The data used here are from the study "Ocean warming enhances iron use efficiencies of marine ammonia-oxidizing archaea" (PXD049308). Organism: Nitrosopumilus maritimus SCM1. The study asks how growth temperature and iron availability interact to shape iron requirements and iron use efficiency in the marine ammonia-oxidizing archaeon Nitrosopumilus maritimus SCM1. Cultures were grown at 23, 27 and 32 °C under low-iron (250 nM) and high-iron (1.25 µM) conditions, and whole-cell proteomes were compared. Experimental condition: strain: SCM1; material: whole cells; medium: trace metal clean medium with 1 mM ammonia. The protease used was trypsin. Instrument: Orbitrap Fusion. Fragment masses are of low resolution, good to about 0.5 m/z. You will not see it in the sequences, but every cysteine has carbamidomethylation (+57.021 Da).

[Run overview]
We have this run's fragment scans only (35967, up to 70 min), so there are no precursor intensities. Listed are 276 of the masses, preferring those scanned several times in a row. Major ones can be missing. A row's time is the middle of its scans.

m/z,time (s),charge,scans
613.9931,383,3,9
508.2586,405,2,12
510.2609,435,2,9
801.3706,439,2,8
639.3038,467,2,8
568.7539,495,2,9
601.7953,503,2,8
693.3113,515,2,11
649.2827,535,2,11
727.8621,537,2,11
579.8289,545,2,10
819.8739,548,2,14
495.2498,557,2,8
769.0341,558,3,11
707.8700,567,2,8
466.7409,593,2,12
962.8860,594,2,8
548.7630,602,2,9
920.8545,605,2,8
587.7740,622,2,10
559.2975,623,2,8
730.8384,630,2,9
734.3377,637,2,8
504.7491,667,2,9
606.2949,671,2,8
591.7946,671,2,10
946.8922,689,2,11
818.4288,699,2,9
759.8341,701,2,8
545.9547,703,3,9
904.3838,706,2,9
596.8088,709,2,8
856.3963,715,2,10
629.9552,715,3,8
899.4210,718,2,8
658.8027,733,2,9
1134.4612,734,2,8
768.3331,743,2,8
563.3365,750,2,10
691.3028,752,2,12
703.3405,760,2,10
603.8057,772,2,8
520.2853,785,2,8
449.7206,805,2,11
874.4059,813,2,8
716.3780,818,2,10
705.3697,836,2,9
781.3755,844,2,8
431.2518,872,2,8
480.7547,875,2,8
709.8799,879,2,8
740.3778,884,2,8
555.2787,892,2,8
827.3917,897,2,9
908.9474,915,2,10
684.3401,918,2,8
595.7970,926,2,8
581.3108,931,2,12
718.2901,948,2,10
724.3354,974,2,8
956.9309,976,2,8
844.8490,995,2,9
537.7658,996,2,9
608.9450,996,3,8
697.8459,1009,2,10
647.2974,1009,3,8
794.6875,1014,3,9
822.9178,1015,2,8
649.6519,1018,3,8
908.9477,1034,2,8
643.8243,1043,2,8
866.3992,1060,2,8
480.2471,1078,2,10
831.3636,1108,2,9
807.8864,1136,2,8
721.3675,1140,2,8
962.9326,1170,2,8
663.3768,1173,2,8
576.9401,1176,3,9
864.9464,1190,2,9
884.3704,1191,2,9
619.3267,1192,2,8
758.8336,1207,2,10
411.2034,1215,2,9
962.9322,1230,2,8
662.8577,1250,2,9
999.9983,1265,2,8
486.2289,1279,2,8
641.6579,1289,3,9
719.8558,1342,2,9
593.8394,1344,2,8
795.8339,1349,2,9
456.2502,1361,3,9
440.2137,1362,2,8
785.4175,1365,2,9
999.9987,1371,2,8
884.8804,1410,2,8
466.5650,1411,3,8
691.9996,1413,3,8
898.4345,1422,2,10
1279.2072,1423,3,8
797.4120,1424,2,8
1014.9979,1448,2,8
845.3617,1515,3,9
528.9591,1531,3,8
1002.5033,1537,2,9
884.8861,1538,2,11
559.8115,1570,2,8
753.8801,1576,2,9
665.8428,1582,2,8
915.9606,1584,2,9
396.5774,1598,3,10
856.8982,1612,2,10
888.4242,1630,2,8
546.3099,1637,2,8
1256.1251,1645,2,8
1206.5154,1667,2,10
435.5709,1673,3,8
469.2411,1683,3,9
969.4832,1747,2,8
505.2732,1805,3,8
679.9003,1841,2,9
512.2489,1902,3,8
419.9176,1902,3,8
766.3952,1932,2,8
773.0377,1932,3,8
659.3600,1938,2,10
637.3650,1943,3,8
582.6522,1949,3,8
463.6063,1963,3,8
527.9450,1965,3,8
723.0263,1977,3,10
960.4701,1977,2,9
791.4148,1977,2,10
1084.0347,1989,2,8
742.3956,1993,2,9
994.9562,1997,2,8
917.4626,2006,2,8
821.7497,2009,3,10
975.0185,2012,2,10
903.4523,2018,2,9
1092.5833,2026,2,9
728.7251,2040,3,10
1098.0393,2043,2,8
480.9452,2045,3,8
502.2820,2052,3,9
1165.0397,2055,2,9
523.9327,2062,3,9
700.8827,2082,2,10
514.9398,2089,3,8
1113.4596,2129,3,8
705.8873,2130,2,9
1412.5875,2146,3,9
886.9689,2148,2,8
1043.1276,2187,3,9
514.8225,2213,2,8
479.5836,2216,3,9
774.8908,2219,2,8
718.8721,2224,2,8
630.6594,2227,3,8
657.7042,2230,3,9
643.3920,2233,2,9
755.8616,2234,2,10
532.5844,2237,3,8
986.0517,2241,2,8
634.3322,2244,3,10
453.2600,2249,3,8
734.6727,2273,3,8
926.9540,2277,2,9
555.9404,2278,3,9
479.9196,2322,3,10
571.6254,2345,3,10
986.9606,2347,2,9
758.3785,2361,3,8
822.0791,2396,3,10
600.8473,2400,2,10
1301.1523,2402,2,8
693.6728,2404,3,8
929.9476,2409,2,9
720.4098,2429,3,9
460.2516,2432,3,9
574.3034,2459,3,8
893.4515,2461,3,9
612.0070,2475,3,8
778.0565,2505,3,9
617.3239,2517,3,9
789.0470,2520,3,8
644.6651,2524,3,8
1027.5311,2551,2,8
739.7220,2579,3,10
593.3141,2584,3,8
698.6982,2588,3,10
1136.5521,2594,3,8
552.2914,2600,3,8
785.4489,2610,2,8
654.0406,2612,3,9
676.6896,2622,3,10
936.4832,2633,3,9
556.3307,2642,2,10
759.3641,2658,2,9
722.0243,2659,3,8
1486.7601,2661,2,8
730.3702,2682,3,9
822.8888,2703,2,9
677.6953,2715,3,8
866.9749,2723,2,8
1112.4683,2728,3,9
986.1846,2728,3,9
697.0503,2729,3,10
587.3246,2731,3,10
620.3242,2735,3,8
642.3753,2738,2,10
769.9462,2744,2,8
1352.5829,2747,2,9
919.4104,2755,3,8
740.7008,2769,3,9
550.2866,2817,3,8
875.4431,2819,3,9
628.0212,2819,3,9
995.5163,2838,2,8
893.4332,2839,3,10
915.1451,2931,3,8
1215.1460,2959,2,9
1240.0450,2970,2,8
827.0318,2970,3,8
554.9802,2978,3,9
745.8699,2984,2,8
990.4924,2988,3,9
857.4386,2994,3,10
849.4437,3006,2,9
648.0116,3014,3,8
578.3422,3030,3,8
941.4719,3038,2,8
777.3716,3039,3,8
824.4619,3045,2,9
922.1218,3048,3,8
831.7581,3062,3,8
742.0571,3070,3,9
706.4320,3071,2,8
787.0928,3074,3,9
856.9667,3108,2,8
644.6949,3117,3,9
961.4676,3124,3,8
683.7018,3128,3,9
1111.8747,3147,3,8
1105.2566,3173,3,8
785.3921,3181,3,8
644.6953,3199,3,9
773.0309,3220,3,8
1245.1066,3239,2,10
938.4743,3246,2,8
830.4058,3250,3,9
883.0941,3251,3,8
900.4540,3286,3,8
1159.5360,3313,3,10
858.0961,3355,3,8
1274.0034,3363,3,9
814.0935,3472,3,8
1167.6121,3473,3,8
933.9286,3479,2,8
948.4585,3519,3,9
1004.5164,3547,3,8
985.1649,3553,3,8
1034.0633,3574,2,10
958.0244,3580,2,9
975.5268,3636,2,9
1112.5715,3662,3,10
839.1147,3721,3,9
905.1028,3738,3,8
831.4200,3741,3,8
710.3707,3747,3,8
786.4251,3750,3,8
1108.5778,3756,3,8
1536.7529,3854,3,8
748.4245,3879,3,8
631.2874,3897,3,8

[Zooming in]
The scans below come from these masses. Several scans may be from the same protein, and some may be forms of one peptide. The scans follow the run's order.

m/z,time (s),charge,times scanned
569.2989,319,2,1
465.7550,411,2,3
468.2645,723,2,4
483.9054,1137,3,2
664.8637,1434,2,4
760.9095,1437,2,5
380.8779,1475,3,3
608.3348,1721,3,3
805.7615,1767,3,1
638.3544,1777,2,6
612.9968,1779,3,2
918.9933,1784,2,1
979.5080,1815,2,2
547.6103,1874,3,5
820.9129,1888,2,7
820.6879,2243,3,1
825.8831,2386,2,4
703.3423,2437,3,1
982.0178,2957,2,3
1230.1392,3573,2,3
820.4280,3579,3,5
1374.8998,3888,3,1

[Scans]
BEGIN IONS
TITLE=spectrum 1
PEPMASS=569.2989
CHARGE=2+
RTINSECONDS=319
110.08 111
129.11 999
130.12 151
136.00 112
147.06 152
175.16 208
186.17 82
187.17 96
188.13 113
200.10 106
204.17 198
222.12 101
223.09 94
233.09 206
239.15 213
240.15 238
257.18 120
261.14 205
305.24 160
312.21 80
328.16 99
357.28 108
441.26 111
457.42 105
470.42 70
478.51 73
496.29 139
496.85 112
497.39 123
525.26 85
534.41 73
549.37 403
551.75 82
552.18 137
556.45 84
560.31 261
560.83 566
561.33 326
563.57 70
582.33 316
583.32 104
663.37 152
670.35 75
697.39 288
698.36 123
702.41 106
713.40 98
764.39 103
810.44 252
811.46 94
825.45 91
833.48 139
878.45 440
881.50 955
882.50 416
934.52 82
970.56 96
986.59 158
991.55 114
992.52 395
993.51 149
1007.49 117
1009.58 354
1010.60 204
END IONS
Candidate: KQAIDGGYTGK (confident, 99%)
Labelled peaks: 147.06: y1+ +K, 204.17: y2+ +G, 305.24: y3+ +T, 525.26: y5+ +GY, 582.33: y6+ +G, 697.39: y7+ +D, 810.44: y8+ +I, 881.50: y9+ +A, 1009.58: y10+ +Q, 257.18: b2+ +KQ, 328.16: b3+ +A, 556.45: b5+ +ID, 670.35: b7+ +GG, 833.48: b8+ +Y, 934.52: b9+ +T, 991.55: b10+ +G, 129.11: y1-H2O+, 186.17: y2-H2O+, 187.17: y2-NH3+, 992.52: y10-NH3+, 239.15: b2-H2O+, 240.15: b2-NH3+, 441.26: b4+ or y9++, 496.29: b10++ or y10-H2O++, 560.31: precursor-H2O++, 136.00: imm Y, 583.32: y6+ M+1, 698.36: y7+ M+1, 811.46: y8+ M+1, 882.50: y9+ M+1, 993.51: y10-NH3+ M+1, 1010.60: y10+ M+1

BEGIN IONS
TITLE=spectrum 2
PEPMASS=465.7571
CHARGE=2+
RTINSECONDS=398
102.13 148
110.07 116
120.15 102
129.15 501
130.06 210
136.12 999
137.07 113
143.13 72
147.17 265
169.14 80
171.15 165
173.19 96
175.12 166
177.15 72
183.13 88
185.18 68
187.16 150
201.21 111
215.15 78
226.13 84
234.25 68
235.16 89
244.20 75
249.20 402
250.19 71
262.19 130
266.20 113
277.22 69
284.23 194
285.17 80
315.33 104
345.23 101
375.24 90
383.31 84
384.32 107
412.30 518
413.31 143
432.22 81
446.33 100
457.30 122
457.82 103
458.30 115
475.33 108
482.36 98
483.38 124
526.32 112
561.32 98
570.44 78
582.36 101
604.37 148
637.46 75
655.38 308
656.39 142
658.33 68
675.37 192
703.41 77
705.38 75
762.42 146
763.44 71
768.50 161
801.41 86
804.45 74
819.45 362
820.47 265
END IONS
Candidate: EGYVVVHK (confident, 99%)
Labelled peaks: 147.17: y1+ +K, 284.23: y2+ +H, 383.31: y3+ +V, 482.36: y4+ +V, 801.41: y7+ +GYV, 187.16: b2+ +EG, 129.15: y1-H2O+, 266.20: y2-H2O+, 169.14: b2-H2O+, 102.13: a1+, 110.07: imm H, 136.12: imm Y

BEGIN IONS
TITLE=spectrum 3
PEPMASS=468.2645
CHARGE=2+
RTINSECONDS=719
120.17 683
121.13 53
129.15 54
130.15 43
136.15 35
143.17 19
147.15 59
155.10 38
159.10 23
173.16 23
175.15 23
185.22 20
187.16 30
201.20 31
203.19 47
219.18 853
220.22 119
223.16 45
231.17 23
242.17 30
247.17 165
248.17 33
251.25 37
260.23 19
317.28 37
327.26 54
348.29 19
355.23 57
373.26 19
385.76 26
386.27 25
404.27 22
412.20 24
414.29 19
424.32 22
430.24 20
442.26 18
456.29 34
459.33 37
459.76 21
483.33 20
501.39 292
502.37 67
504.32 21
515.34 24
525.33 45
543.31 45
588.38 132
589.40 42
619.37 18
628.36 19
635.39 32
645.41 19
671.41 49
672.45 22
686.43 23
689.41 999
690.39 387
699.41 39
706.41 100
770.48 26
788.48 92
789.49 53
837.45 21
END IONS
Candidate: FVTSPSGIK (confident, 99%)
Labelled peaks: 147.15: y1+ +K, 260.23: y2+ +I, 317.28: y3+ +G, 404.27: y4+ +S, 501.39: y5+ +P, 588.38: y6+ +S, 689.41: y7+ +T, 788.48: y8+ +V, 247.17: b2+ +FV, 619.37: b6+, 789.49: b8+ +GI, 129.15: y1-H2O+, 386.27: y4-H2O+, 483.33: y5-H2O+, 671.41: y7-H2O+, 770.48: y8-H2O+, 219.18: a2+, 504.32: a5+, 502.37: y5+ M+1, 589.40: y6+ M+1, 690.39: y7+ M+1

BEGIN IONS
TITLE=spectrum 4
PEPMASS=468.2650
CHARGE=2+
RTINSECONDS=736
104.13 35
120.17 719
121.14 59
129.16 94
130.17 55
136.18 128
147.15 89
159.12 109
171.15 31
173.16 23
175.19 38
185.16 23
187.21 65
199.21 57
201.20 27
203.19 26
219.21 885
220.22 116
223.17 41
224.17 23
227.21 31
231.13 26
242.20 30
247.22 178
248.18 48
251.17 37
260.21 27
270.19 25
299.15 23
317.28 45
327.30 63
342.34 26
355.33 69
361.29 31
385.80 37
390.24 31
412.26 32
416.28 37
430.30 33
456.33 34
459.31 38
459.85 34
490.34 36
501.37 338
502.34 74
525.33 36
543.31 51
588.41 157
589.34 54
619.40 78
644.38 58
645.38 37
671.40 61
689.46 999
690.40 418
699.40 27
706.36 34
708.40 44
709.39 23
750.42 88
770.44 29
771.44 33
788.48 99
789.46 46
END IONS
The same precursor as scan 3 and at about the same time. Shared peaks include that scan's b6+, y1+, y2+, y3+, y5+, y6+, y7+ and y8+.
Candidate: FVTSPSGIK (confident, 99%)
Labelled peaks: 147.15: y1+ +K, 260.21: y2+ +I, 317.28: y3+ +G, 501.37: y5+ +PS, 588.41: y6+ +S, 689.46: y7+ +T, 788.48: y8+ +V, 247.22: b2+ +FV, 619.40: b6+, 129.16: y1-H2O+, 671.40: y7-H2O+, 219.21: a2+, 502.34: y5+ M+1, 589.34: y6+ M+1, 690.40: y7+ M+1

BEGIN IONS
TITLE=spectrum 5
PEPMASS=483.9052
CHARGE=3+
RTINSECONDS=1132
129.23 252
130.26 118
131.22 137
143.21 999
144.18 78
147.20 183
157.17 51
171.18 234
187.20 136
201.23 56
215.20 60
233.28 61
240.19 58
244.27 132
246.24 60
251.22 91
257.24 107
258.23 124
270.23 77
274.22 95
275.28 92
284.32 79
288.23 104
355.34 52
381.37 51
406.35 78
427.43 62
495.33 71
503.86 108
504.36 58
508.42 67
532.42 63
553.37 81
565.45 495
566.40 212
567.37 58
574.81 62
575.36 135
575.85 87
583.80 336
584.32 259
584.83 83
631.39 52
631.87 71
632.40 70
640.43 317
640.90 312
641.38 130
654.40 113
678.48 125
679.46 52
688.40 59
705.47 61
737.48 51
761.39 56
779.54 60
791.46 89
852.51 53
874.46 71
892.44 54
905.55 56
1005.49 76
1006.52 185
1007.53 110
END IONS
Candidate: GILCTNHTFMQK (confident, 99%)
Labelled peaks: 147.20: y1+ +K, 406.35: y3+ +MQ, 553.37: y4+ +F, 654.40: y5+ +T, 791.46: y6+ +H, 905.55: y7+ +N, 1006.52: y8+ +T, 503.86: y8++, 583.80: y9++ +C, 640.43: y10++ +L, 171.18: b2+ +GI, 284.32: b3+ +L, 129.23: y1-H2O+, 257.24: y2-H2O+, 258.23: y2-NH3+, 143.21: a2+, 1007.53: y8+ M+1

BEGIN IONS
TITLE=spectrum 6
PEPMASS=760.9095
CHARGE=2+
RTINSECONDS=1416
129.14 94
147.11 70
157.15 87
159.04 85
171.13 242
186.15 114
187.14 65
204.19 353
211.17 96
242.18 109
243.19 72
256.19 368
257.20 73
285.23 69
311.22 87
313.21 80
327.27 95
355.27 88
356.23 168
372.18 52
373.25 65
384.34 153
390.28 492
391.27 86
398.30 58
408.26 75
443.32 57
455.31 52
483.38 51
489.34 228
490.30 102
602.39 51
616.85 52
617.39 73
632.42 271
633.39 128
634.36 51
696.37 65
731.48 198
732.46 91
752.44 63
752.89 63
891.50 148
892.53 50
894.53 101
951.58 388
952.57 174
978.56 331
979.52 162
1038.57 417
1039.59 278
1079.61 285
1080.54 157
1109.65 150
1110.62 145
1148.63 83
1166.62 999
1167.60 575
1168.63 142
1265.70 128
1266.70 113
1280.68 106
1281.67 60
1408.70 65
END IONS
Candidate: VGVVGASGYVGGETLR (confident, 99%)
Labelled peaks: 632.42: y6+, 731.48: y7+ +V, 894.53: y8+ +Y, 951.58: y9+ +G, 1038.57: y10+ +S, 1109.65: y11+ +A, 1166.62: y12+ +G, 1265.70: y13+ +V, 157.15: b2+ +VG, 256.19: b3+ +V, 355.27: b4+ +V, 483.38: b6+ +GA, 1148.63: y12-H2O+, 129.14: a2+, 327.27: a4+, 384.34: a5+, 455.31: a6+, 732.46: y7+ M+1, 952.57: y9+ M+1, 1039.59: y10+ M+1, 1167.60: y12+ M+1, 1266.70: y13+ M+1

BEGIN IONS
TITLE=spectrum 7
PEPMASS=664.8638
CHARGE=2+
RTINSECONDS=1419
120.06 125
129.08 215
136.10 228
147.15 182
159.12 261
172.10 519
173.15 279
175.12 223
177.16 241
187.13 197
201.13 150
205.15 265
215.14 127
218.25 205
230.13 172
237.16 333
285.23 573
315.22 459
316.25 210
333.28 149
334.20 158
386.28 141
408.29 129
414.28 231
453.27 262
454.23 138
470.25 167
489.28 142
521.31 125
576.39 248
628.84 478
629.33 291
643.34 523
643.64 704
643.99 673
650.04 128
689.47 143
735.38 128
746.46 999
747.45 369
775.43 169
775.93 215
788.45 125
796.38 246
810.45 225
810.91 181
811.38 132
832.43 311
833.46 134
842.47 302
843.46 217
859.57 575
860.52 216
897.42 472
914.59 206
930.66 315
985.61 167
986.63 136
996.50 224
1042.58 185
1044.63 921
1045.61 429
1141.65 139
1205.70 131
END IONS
Candidate: NGINAIGLSGVDAK (confident, 99%)
Labelled peaks: 147.15: y1+ +K, 218.25: y2+ +A, 333.28: y3+ +D, 489.28: y5+ +GV, 576.39: y6+ +S, 689.47: y7+ +L, 746.46: y8+ +G, 859.57: y9+ +I, 930.66: y10+ +A, 1044.63: y11+ +N, 172.10: b2+ +NG, 285.23: b3+ +I, 470.25: b5+ +NA, 897.42: b10+, 996.50: b11+ +V, 129.08: y1-H2O+, 315.22: y3-H2O+, 414.28: y4-H2O+, 453.27: b5-NH3+, 735.38: b8-H2O+, 747.45: y8+ M+1, 860.52: y9+ M+1, 1045.61: y11+ M+1

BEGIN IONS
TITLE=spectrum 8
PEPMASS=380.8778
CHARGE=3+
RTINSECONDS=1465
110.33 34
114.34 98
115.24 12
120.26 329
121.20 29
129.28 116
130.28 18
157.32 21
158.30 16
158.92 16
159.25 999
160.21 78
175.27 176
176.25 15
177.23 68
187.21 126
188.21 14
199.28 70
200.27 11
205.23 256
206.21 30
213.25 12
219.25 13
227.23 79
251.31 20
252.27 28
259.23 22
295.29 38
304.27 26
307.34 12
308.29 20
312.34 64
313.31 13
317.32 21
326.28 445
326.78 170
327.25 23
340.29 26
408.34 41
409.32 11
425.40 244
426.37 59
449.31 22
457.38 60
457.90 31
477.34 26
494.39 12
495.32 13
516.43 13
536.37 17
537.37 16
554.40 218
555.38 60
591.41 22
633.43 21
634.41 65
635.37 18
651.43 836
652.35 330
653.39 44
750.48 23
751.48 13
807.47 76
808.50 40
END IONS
Candidate: SVFGVPELHR (confident, 99%)
Labelled peaks: 175.27: y1+ +R, 312.34: y2+ +H, 425.40: y3+ +L, 554.40: y4+ +E, 651.43: y5+ +P, 326.28: y5++, 750.48: y6+ +V, 807.47: y7+ +G, 187.21: b2+ +SV, 295.29: y2-NH3+, 408.34: y3-NH3+, 633.43: y5-H2O+, 634.41: y5-NH3+, 159.25: a2+, 120.26: imm F, 409.32: y3-NH3+ M+1, 426.37: y3+ M+1, 555.38: y4+ M+1, 635.37: y5-NH3+ M+1, 652.35: y5+ M+1, 751.48: y6+ M+1, 808.50: y7+ M+1

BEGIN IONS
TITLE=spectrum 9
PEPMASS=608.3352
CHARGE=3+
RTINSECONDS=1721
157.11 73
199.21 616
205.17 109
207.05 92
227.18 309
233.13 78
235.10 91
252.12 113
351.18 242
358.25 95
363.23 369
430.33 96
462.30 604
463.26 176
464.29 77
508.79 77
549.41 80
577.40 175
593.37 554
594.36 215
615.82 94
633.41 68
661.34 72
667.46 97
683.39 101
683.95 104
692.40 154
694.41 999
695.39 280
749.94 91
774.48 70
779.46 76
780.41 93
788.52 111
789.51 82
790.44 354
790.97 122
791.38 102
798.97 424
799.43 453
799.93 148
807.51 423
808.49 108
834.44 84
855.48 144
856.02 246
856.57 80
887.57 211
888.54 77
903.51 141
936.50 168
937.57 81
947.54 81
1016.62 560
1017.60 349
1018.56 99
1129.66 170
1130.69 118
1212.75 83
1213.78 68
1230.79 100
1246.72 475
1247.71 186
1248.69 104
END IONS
Candidate: LLVNHPNVEITMVTSR (confident, 99%)
Labelled peaks: 363.23: y3+ +TSR, 462.30: y4+ +V, 593.37: y5+ +M, 694.41: y6+ +T, 807.51: y7+ +I, 936.50: y8+ +E, 1246.72: y11+ +PNV, 692.40: y12++ +H, 798.97: y14++ +VN, 855.48: y15++ +L, 227.18: b2+ +LL, 577.40: b5+ +VNH, 788.52: b7+ +PN, 887.57: b8+ +V, 1016.62: b9+ +E, 508.79: b9++, 1129.66: b10+ +I, 1230.79: b11+ +T, 615.82: b11++, 157.11: y1-H2O+, 683.39: y12-H2O++, 1212.75: b11-H2O+, 199.21: a2+, 549.41: a5+, 463.26: y4+ M+1, 594.36: y5+ M+1, 695.39: y6+ M+1, 808.49: y7+ M+1, 888.54: b8+ M+1, 937.57: y8+ M+1, 1017.60: b9+ M+1, 1130.69: b10+ M+1, 1213.78: b11-H2O+ M+1, 1247.71: y11+ M+1

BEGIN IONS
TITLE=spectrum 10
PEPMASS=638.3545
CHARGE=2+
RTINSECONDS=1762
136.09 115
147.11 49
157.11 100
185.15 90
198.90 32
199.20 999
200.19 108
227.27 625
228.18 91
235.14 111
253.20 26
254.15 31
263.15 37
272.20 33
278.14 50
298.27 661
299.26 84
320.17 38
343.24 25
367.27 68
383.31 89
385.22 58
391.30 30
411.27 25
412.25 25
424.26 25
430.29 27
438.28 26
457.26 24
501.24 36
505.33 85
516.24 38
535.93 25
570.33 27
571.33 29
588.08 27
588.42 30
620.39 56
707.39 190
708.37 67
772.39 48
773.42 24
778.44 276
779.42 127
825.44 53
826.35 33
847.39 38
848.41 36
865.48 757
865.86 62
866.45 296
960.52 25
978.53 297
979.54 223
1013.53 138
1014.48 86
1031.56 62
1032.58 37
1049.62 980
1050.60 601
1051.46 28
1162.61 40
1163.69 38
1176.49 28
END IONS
Candidate: LIALSASDNLMK (confident, 99%)
Labelled peaks: 147.11: y1+ +K, 278.14: y2+ +M, 391.30: y3+ +L, 505.33: y4+ +N, 620.39: y5+ +D, 707.39: y6+ +S, 778.44: y7+ +A, 865.48: y8+ +S, 978.53: y9+ +L, 1049.62: y10+ +A, 1162.61: y11+ +I, 227.27: b2+ +LI, 298.27: b3+ +A, 411.27: b4+ +L, 847.39: y8-H2O+, 960.52: y9-H2O+, 1031.56: y10-H2O+, 199.20: a2+, 383.31: a4+, 708.37: y6+ M+1, 779.42: y7+ M+1, 979.54: y9+ M+1, 1050.60: y10+ M+1

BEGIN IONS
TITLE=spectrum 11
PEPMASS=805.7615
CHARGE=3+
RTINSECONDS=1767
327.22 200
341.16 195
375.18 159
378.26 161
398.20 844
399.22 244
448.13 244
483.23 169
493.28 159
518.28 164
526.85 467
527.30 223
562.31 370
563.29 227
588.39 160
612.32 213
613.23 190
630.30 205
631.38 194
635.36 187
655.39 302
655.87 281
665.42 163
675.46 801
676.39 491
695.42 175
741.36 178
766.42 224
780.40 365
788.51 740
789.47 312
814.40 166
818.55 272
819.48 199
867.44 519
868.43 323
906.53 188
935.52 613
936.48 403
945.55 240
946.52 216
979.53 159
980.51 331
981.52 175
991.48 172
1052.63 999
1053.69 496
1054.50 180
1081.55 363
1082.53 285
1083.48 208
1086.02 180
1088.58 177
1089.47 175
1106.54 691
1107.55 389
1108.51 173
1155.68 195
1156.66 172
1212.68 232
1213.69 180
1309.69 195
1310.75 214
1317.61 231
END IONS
Candidate: LTDKCDLVFTAVPHGTATEIVK (fairly confident, 90%)
Labelled peaks: 818.55: y8+, 1052.63: y10+ +PH, 526.85: y10++, 612.32: y12++ +AV, 979.53: y18++, 945.55: b8+, 1086.02: b20++, 1053.69: y10+ M+1

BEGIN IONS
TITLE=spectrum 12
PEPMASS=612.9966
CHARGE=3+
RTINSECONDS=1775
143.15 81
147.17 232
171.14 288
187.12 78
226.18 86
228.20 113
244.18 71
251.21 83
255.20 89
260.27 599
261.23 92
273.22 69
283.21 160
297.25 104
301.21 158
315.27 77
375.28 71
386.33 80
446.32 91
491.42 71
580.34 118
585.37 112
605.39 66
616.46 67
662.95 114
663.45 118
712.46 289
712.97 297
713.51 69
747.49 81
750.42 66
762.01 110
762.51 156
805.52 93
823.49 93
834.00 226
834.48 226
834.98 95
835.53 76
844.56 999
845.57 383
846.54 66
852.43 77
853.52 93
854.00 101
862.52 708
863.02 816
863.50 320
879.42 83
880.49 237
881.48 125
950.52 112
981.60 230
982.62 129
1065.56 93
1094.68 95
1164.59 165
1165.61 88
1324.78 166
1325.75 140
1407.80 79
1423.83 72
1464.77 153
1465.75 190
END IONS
Candidate: IGGSVVDDLHPSTIADIK (confident, 99%)
Labelled peaks: 147.17: y1+ +K, 260.27: y2+ +I, 375.28: y3+ +D, 446.32: y4+ +A, 747.49: y7+ +STI, 844.56: y8+ +P, 981.60: y9+ +H, 491.42: y9++, 1094.68: y10+ +L, 605.39: y11++ +D, 1324.78: y12+ +D, 662.95: y12++, 1423.83: y13+ +V, 712.46: y13++, 762.01: y14++ +V, 805.52: y15++ +S, 834.00: y16++ +G, 862.52: y17++ +G, 171.14: b2+ +IG, 228.20: b3+ +G, 315.27: b4+ +S, 853.52: y17-H2O++, 297.25: b4-H2O+, 580.34: b12-H2O++, 143.15: a2+, 386.33: a5+, 845.57: y8+ M+1, 982.62: y9+ M+1, 1325.75: y12+ M+1

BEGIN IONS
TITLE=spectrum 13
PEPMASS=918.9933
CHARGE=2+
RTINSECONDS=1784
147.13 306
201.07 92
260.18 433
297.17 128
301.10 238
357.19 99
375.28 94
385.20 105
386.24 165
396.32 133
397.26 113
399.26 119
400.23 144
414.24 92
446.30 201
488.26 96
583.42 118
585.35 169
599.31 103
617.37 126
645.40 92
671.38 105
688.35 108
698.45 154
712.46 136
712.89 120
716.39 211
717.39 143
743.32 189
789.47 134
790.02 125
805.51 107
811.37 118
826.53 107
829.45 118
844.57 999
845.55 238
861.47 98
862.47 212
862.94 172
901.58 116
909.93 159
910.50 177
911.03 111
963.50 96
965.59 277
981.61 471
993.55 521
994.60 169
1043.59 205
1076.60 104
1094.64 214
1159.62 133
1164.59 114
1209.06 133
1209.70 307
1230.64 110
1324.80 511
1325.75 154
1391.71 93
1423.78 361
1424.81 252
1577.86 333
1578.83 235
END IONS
Same neutral mass as scan 12, in a different charge state and at about the same time. Recurring here: that scan's y8+, y9+, y10+, y12+, y13+, y13++, y15++ and y17++.
Candidate: IGGSVVDDLHPSTIADIK (confident, 99%)
Labelled peaks: 147.13: y1+ +K, 260.18: y2+ +I, 375.28: y3+ +D, 446.30: y4+ +A, 844.57: y8+, 981.61: y9+ +H, 1094.64: y10+ +L, 1209.70: y11+ +D, 1324.80: y12+ +D, 1423.78: y13+ +V, 712.46: y13++, 805.51: y15++ +SV, 862.47: y17++ +GG, 414.24: b5+, 743.32: b8+ +VDD, 993.55: b10+ +LH, 1391.71: b14+, 1577.86: b16+ +AD, 789.47: b16++, 357.19: y3-H2O+, 826.53: y8-H2O+, 1076.60: y10-H2O+, 297.17: b4-H2O+, 396.32: b5-H2O+, 1159.62: b12-H2O+, 386.24: a5+, 965.59: a10+, 909.93: precursor-H2O++, 845.55: y8+ M+1, 994.60: b10+ M+1, 1325.75: y12+ M+1, 1424.81: y13+ M+1, 1578.83: b16+ M+1

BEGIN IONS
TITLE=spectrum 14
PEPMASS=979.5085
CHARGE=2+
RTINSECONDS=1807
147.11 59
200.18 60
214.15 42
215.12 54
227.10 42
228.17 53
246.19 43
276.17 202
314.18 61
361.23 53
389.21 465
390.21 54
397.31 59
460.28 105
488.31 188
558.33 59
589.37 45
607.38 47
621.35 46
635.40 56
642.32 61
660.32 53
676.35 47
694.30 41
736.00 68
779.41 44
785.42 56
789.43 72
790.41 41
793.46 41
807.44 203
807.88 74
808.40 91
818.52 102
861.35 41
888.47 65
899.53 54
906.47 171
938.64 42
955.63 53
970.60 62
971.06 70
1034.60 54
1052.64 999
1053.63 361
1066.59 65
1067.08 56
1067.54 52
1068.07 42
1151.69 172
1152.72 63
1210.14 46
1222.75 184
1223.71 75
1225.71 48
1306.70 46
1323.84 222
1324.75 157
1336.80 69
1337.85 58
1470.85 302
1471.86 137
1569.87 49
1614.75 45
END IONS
Candidate: CDLVFTAVPHGTATEIVK (confident, 99%)
Labelled peaks: 147.11: y1+ +K, 246.19: y2+ +V, 589.37: y5+ +TEI, 660.32: y6+ +A, 818.52: y8+ +GT, 955.63: y9+ +H, 1052.64: y10+ +P, 1151.69: y11+ +V, 1222.75: y12+ +A, 1323.84: y13+ +T, 1470.85: y14+ +F, 1569.87: y15+ +V, 785.42: y15++, 899.53: y17++ +DL, 276.17: b2+ +CD, 389.21: b3+ +L, 635.40: b5+ +VF, 807.44: b7+ +TA, 906.47: b8+ +V, 228.17: y2-H2O+, 938.64: y9-NH3+, 1034.60: y10-H2O+, 1306.70: y13-NH3+, 789.43: b7-H2O+, 888.47: b8-H2O+, 361.23: a3+, 460.28: a4+, 607.38: a5+, 779.41: a7+, 488.31: b4+ or y4+, 970.60: precursor-H2O++, 390.21: b3+ M+1, 1053.63: y10+ M+1, 1152.72: y11+ M+1, 1223.71: y12+ M+1, 1324.75: y13+ M+1, 1471.86: y14+ M+1

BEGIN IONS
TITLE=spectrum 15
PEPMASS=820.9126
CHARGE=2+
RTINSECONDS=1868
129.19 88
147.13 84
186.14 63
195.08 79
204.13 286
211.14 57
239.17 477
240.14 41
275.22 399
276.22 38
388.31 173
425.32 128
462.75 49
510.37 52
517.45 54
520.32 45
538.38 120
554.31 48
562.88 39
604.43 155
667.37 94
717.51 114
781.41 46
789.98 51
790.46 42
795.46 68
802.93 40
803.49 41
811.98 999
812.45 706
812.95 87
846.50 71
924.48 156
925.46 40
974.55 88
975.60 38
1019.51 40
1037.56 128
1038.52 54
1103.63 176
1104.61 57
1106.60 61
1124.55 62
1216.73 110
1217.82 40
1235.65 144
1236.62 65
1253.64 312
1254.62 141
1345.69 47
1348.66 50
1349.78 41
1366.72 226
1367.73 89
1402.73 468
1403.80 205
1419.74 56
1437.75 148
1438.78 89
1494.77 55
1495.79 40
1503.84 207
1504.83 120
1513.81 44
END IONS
Candidate: HTGEIEQELSEIAGK (confident, 99%)
Labelled peaks: 147.13: y1+ +K, 204.13: y2+ +G, 275.22: y3+ +A, 388.31: y4+ +I, 517.45: y5+ +E, 604.43: y6+ +S, 717.51: y7+ +L, 846.50: y8+ +E, 974.55: y9+ +Q, 1103.63: y10+ +E, 1216.73: y11+ +I, 1345.69: y12+ +E, 1402.73: y13+ +G, 1503.84: y14+ +T, 239.17: b2+ +HT, 425.32: b4+ +GE, 538.38: b5+ +I, 667.37: b6+ +E, 795.46: b7+ +Q, 924.48: b8+ +E, 462.75: b8++, 1037.56: b9+ +L, 1124.55: b10+ +S, 562.88: b10++, 1253.64: b11+ +E, 1366.72: b12+ +I, 1437.75: b13+ +A, 1494.77: b14+ +G, 129.19: y1-H2O+, 186.14: y2-H2O+, 520.32: b5-H2O+, 1019.51: b9-H2O+, 1106.60: b10-H2O+, 1235.65: b11-H2O+, 1348.66: b12-H2O+, 1419.74: b13-H2O+, 211.14: a2+, 510.37: a5+, 811.98: precursor-H2O++, 925.46: b8+ M+1, 975.60: y9+ M+1, 1038.52: b9+ M+1, 1104.61: y10+ M+1, 1217.82: y11+ M+1, 1254.62: b11+ M+1, 1367.73: b12+ M+1, 1403.80: y13+ M+1, 1438.78: b13+ M+1, 1495.79: b14+ M+1, 1504.83: y14+ M+1

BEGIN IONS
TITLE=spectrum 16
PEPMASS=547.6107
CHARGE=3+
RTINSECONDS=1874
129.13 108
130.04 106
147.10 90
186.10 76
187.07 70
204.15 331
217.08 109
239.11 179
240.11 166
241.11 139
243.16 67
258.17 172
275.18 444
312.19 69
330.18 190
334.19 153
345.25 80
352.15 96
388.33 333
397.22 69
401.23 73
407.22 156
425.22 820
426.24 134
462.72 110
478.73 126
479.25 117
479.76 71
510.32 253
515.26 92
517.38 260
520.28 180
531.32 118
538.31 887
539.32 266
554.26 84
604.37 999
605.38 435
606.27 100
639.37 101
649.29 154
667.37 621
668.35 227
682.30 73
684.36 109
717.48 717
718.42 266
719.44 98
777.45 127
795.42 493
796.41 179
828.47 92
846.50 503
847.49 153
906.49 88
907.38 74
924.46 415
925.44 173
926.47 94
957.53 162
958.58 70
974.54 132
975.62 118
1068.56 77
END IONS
Same neutral mass as scan 15, at another charge and at about the same time. Recurring here: that scan's y2+, y3+, y4+, y5+, y6+, y7+, y8+ and y9+.
Candidate: HTGEIEQELSEIAGK (confident, 99%)
Labelled peaks: 147.10: y1+ +K, 204.15: y2+ +G, 275.18: y3+ +A, 388.33: y4+ +I, 517.38: y5+ +E, 604.37: y6+ +S, 717.48: y7+ +L, 846.50: y8+ +E, 974.54: y9+ +Q, 239.11: b2+ +HT, 425.22: b4+ +GE, 538.31: b5+ +I, 667.37: b6+ +E, 334.19: b6++, 795.42: b7+ +Q, 924.46: b8+ +E, 462.72: b8++, 129.13: y1-H2O+, 186.10: y2-H2O+, 258.17: y3-NH3+, 828.47: y8-H2O+, 957.53: y9-NH3+, 407.22: b4-H2O+, 520.28: b5-H2O+, 649.29: b6-H2O+, 397.22: a4+, 639.37: a6+, 510.32: a5+ or b9-H2O++, 426.24: b4+ M+1, 539.32: b5+ M+1, 605.38: y6+ M+1, 668.35: b6+ M+1, 718.42: y7+ M+1, 796.41: b7+ M+1, 847.49: y8+ M+1, 925.44: b8+ M+1, 958.58: y9-NH3+ M+1

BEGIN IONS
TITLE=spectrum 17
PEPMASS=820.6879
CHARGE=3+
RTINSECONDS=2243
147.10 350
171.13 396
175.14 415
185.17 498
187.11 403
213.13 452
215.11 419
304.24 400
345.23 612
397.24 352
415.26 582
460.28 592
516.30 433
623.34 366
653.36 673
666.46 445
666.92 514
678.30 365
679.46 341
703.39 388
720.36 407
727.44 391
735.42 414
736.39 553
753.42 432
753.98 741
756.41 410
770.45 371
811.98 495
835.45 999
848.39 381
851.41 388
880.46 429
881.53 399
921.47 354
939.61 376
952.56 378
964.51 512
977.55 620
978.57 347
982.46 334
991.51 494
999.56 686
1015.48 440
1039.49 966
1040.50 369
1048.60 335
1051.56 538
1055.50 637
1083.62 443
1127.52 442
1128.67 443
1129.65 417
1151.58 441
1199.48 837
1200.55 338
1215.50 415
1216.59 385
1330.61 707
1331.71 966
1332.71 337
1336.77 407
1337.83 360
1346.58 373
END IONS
Candidate: GAAGSAIQNMNVM(+15.99)CGFDEMDGLR (tentative, 50%) / GAAGSAIQNM(+15.99)NVMCGFDEMDGLR (tentative, 40%) / GAAGSAIQNMNVMCGFDEM(+15.99)DGLR (doubtful, 5%)
Labelled peaks (top candidate): 175.14: y1+ +R, 345.23: y3+ +GL, 460.28: y4+ +D, 720.36: y6+ +EM, 835.45: y7+ +D, 982.46: y8+ +F, 1039.49: y9+ +G, 1199.48: y10+ +C, 1346.58: y11+ +M(+15.99), 415.26: b6+, 770.45: b9+ +IQN, 1015.48: b11+ +MN, 397.24: b6-H2O+, 1040.50: y9+ M+1, 1200.55: y10+ M+1

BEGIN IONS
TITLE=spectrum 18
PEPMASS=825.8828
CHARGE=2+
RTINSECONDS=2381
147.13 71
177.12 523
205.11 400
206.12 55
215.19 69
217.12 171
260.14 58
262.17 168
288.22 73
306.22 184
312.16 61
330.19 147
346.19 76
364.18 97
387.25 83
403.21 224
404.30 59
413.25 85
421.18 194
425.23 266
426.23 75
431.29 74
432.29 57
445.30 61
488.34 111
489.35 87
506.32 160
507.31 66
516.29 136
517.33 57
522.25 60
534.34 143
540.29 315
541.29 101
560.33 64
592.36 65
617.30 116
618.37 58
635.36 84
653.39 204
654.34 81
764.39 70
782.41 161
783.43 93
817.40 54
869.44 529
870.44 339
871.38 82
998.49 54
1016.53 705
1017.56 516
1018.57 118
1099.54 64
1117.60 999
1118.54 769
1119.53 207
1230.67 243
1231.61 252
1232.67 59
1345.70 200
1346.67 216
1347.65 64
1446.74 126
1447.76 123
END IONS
Candidate: GFTDLTFSELDYDK (confident, 99%)
Labelled peaks: 147.13: y1+ +K, 262.17: y2+ +D, 425.23: y3+ +Y, 540.29: y4+ +D, 653.39: y5+ +L, 869.44: y7+ +SE, 1016.53: y8+ +F, 1117.60: y9+ +T, 1230.67: y10+ +L, 1345.70: y11+ +D, 1446.74: y12+ +T, 205.11: b2+ +GF, 306.22: b3+ +T, 421.18: b4+ +D, 534.34: b5+ +L, 635.36: b6+ +T, 522.25: y4-H2O+, 1099.54: y9-H2O+, 288.22: b3-H2O+, 403.21: b4-H2O+, 516.29: b5-H2O+, 617.30: b6-H2O+, 177.12: a2+, 506.32: a5+, 782.41: y6+ or b7+, 404.30: b4-H2O+ M+1, 426.23: y3+ M+1, 541.29: y4+ M+1, 654.34: y5+ M+1, 870.44: y7+ M+1, 1017.56: y8+ M+1, 1118.54: y9+ M+1, 1447.76: y12+ M+1

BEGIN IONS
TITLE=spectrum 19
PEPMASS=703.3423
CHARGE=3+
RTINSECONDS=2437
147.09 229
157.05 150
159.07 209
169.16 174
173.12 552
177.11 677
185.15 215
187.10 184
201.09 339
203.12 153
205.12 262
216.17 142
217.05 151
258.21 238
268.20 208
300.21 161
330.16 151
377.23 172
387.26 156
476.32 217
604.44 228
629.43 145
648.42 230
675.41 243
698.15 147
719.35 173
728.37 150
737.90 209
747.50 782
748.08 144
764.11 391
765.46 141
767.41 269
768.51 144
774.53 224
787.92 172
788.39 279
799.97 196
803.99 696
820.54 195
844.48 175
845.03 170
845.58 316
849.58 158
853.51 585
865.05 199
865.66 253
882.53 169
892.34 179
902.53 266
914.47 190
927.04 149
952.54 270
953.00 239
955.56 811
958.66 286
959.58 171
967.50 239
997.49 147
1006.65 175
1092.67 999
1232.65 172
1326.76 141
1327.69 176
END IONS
Compared with scan 18, the neutral mass is about 457.25 Da heavier. Shared peaks include that scan's b2+ and y1+. Shifted by that mass: that scan's y2+ to 719.35 (y6+ here), y3+ to 882.53 (y7+ here), y4+ to 997.49 (y8+ here), y7+ to 1326.76 (y11+ here).
Candidate: GFTDLTFSELDYDKLTDK (confident, 99%)
Labelled peaks: 147.09: y1+ +K, 476.32: y4+ +LTD, 604.44: y5+ +K, 719.35: y6+ +D, 882.53: y7+ +Y, 997.49: y8+ +D, 1326.76: y11+ +SEL, 787.92: y13++ +TF, 844.48: y14++ +L, 952.54: y16++ +TD, 205.12: b2+ +GF, 187.10: b2-H2O+, 177.11: a2+

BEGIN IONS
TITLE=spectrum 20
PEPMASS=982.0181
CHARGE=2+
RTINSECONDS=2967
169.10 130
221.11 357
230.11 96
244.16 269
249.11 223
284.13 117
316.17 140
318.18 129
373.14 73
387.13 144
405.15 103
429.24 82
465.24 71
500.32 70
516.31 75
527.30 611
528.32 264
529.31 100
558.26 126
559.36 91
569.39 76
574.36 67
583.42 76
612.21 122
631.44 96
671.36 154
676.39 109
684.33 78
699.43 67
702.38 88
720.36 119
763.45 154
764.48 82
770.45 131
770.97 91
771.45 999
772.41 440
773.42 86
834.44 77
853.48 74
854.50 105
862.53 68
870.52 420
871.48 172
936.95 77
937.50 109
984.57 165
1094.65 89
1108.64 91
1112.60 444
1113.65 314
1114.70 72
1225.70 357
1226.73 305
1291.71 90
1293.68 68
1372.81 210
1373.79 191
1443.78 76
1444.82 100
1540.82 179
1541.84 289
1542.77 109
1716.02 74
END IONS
Candidate: TFSSPAFIEIVPFPGEPK (confident, 99%)
Labelled peaks: 244.16: y2+ +PK, 373.14: y3+ +E, 527.30: y5+ +PG, 771.45: y7+ +PF, 870.52: y8+ +V, 1112.60: y10+ +EI, 1225.70: y11+ +I, 1372.81: y12+ +F, 1443.78: y13+ +A, 1540.82: y14+ +P, 770.97: y14++, 249.11: b2+ +TF, 853.48: y8-NH3+, 1094.65: y10-H2O+, 318.18: b3-H2O+, 405.15: b4-H2O+, 574.36: b6-NH3+, 720.36: b7-H2O+, 834.44: b8-NH3+, 221.11: a2+, 528.32: y5+ M+1, 772.41: y7+ M+1, 871.48: y8+ M+1, 1113.65: y10+ M+1, 1226.73: y11+ M+1, 1373.79: y12+ M+1

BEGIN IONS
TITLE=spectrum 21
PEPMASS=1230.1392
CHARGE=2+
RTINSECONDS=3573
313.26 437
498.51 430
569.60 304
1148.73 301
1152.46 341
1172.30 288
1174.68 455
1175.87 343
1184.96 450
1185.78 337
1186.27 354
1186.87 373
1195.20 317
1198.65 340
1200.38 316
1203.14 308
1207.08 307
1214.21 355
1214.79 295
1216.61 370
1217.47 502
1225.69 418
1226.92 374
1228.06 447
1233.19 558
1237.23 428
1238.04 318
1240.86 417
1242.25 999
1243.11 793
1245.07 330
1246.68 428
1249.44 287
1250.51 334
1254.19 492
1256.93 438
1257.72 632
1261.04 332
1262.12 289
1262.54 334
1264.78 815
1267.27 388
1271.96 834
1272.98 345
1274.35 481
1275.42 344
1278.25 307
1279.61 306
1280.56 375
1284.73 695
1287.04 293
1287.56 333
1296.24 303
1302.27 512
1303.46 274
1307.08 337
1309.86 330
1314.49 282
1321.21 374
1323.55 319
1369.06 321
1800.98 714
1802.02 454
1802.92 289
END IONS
Candidate: AQLVSCPGCMAVTSMLALAPLIR (fairly confident, 90%)
Labelled peaks: 498.51: y4+, 569.60: y5+ +A, 1284.73: y12+, 1800.98: y17+, 313.26: b3+ +AQL, 1802.02: y17+ M+1

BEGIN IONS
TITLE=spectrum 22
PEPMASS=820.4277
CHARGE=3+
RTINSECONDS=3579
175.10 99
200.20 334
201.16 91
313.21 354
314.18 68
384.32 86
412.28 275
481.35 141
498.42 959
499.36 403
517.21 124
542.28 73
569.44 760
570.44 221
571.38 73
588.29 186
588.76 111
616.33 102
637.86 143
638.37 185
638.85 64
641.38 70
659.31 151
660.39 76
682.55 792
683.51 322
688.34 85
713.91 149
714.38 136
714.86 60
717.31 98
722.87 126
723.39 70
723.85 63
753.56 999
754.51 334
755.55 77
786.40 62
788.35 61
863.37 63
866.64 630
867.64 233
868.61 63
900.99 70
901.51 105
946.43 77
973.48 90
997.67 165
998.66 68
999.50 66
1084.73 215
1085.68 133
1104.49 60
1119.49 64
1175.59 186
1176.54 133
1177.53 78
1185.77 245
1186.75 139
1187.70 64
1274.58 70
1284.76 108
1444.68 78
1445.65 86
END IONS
Same neutral mass as scan 21, at another charge and at about the same time. Shared peaks include that scan's b3+, y4+, y5+ and y12+.
Candidate: AQLVSCPGCMAVTSMLALAPLIR (confident, 99%)
Labelled peaks: 175.10: y1+ +R, 498.42: y4+ +PLI, 569.44: y5+ +A, 682.55: y6+ +L, 753.56: y7+ +A, 866.64: y8+ +L, 997.67: y9+ +M, 1084.73: y10+ +S, 1185.77: y11+ +T, 1284.76: y12+ +V, 900.99: y17++, 200.20: b2+ +AQ, 313.21: b3+ +L, 412.28: b4+ +V, 659.31: b6+ +SC, 973.48: b9+ +PGC, 1104.49: b10+ +M, 1175.59: b11+ +A, 588.29: b11++, 1274.58: b12+ +V, 637.86: b12++, 688.34: b13++ +T, 641.38: b6-H2O+, 1444.68: b14-H2O+, 1445.65: b14-NH3+, 722.87: b14-H2O++, 788.35: b15-H2O++, 384.32: y3-NH3+ or a4+, 481.35: b5-H2O+ or y4-NH3+, 570.44: y5+ M+1, 660.39: b6+ M+1, 683.51: y6+ M+1, 754.51: y7+ M+1, 867.64: y8+ M+1, 998.66: y9+ M+1, 1085.68: y10+ M+1, 1176.54: b11+ M+1, 1186.75: y11+ M+1

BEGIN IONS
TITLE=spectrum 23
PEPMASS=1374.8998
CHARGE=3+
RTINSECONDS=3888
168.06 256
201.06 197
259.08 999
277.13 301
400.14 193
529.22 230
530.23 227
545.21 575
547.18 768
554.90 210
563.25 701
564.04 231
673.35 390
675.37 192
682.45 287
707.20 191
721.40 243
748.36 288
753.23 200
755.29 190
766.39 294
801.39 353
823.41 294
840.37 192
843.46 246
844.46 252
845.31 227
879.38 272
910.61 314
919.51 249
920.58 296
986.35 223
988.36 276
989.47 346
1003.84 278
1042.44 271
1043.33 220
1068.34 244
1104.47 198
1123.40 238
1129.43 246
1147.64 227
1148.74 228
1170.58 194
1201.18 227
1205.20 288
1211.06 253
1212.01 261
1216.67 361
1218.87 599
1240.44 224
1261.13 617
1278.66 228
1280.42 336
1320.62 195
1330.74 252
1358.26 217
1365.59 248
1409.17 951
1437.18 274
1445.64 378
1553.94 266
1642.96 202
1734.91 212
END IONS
Candidate: TVDEDDDDDDGGGGGVSYSMDLDDDDLDLDEDRFVGLR (tentative, 60%)
Labelled peaks: 1409.17: y25++, 201.06: b2+ +TV, 675.37: b6+, 682.45: b14++, 844.46: y7-H2O+

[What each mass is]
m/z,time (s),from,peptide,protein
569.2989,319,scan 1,KQAIDGGYTGK,lysZ
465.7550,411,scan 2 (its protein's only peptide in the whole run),EGYVVVHK,Uncharacterized protein (A9A2P8) (rests on one peptide)
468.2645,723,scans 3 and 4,FVTSPSGIK,lysZ
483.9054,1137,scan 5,GILCTNHTFMQK,lysY
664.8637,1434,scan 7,NGINAIGLSGVDAK,lysZ
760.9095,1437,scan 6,VGVVGASGYVGGETLR,lysY
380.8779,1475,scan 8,SVFGVPELHR,lysY
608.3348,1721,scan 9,LLVNHPNVEITMVTSR,lysY
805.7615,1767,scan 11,LTDKCDLVFTAVPHGTATEIVK,lysY
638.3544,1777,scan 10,LIALSASDNLMK,lysY
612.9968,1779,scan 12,IGGSVVDDLHPSTIADIK,lysZ
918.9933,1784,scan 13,IGGSVVDDLHPSTIADIK,lysZ
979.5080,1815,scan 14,CDLVFTAVPHGTATEIVK,lysY
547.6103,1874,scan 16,HTGEIEQELSEIAGK,lysY
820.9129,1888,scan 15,HTGEIEQELSEIAGK,lysY
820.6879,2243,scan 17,GAAGSAIQNMNVM(+15.99)CGFDEMDGLR (site uncertain),lysY
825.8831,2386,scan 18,GFTDLTFSELDYDK,lysY
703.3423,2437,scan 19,GFTDLTFSELDYDKLTDK,lysY
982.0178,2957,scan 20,TFSSPAFIEIVPFPGEPK,Uncharacterized protein (A9A2E1)
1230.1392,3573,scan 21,AQLVSCPGCMAVTSMLALAPLIR,lysY
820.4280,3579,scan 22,AQLVSCPGCMAVTSMLALAPLIR,lysY
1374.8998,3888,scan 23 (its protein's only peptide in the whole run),TVDEDDDDDDGGGGGVSYSMDLDDDDLDLDEDRFVGLR (uncertain),"Fibronectin type III domain protein (A9A4J1), if the peptide is right (rests on one peptide)"

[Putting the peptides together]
- Scans 1, 3, 4, 7, 12 and 13: 4 peptides of Putative [LysW]-aminoadipate/[LysW]-glutamate kinase (lysZ, A9A1K7). These scans cover residues 6-23, 54-62, 93-106 and 125-135 of its 267 residues.
- Scans 5, 6, 8, 9, 10, 11, 14, 15, 16, 17, 18, 19, 21 and 22: 12 peptides of Putative [LysW]-L-2-aminoadipate/[LysW]-L-glutamate phosphate reductase (lysY, A9A1K6). These scans cover residues 3-34, 50-85, 126-135, 141-163, 208-222, 238-249 and 307-341 of its 348 residues.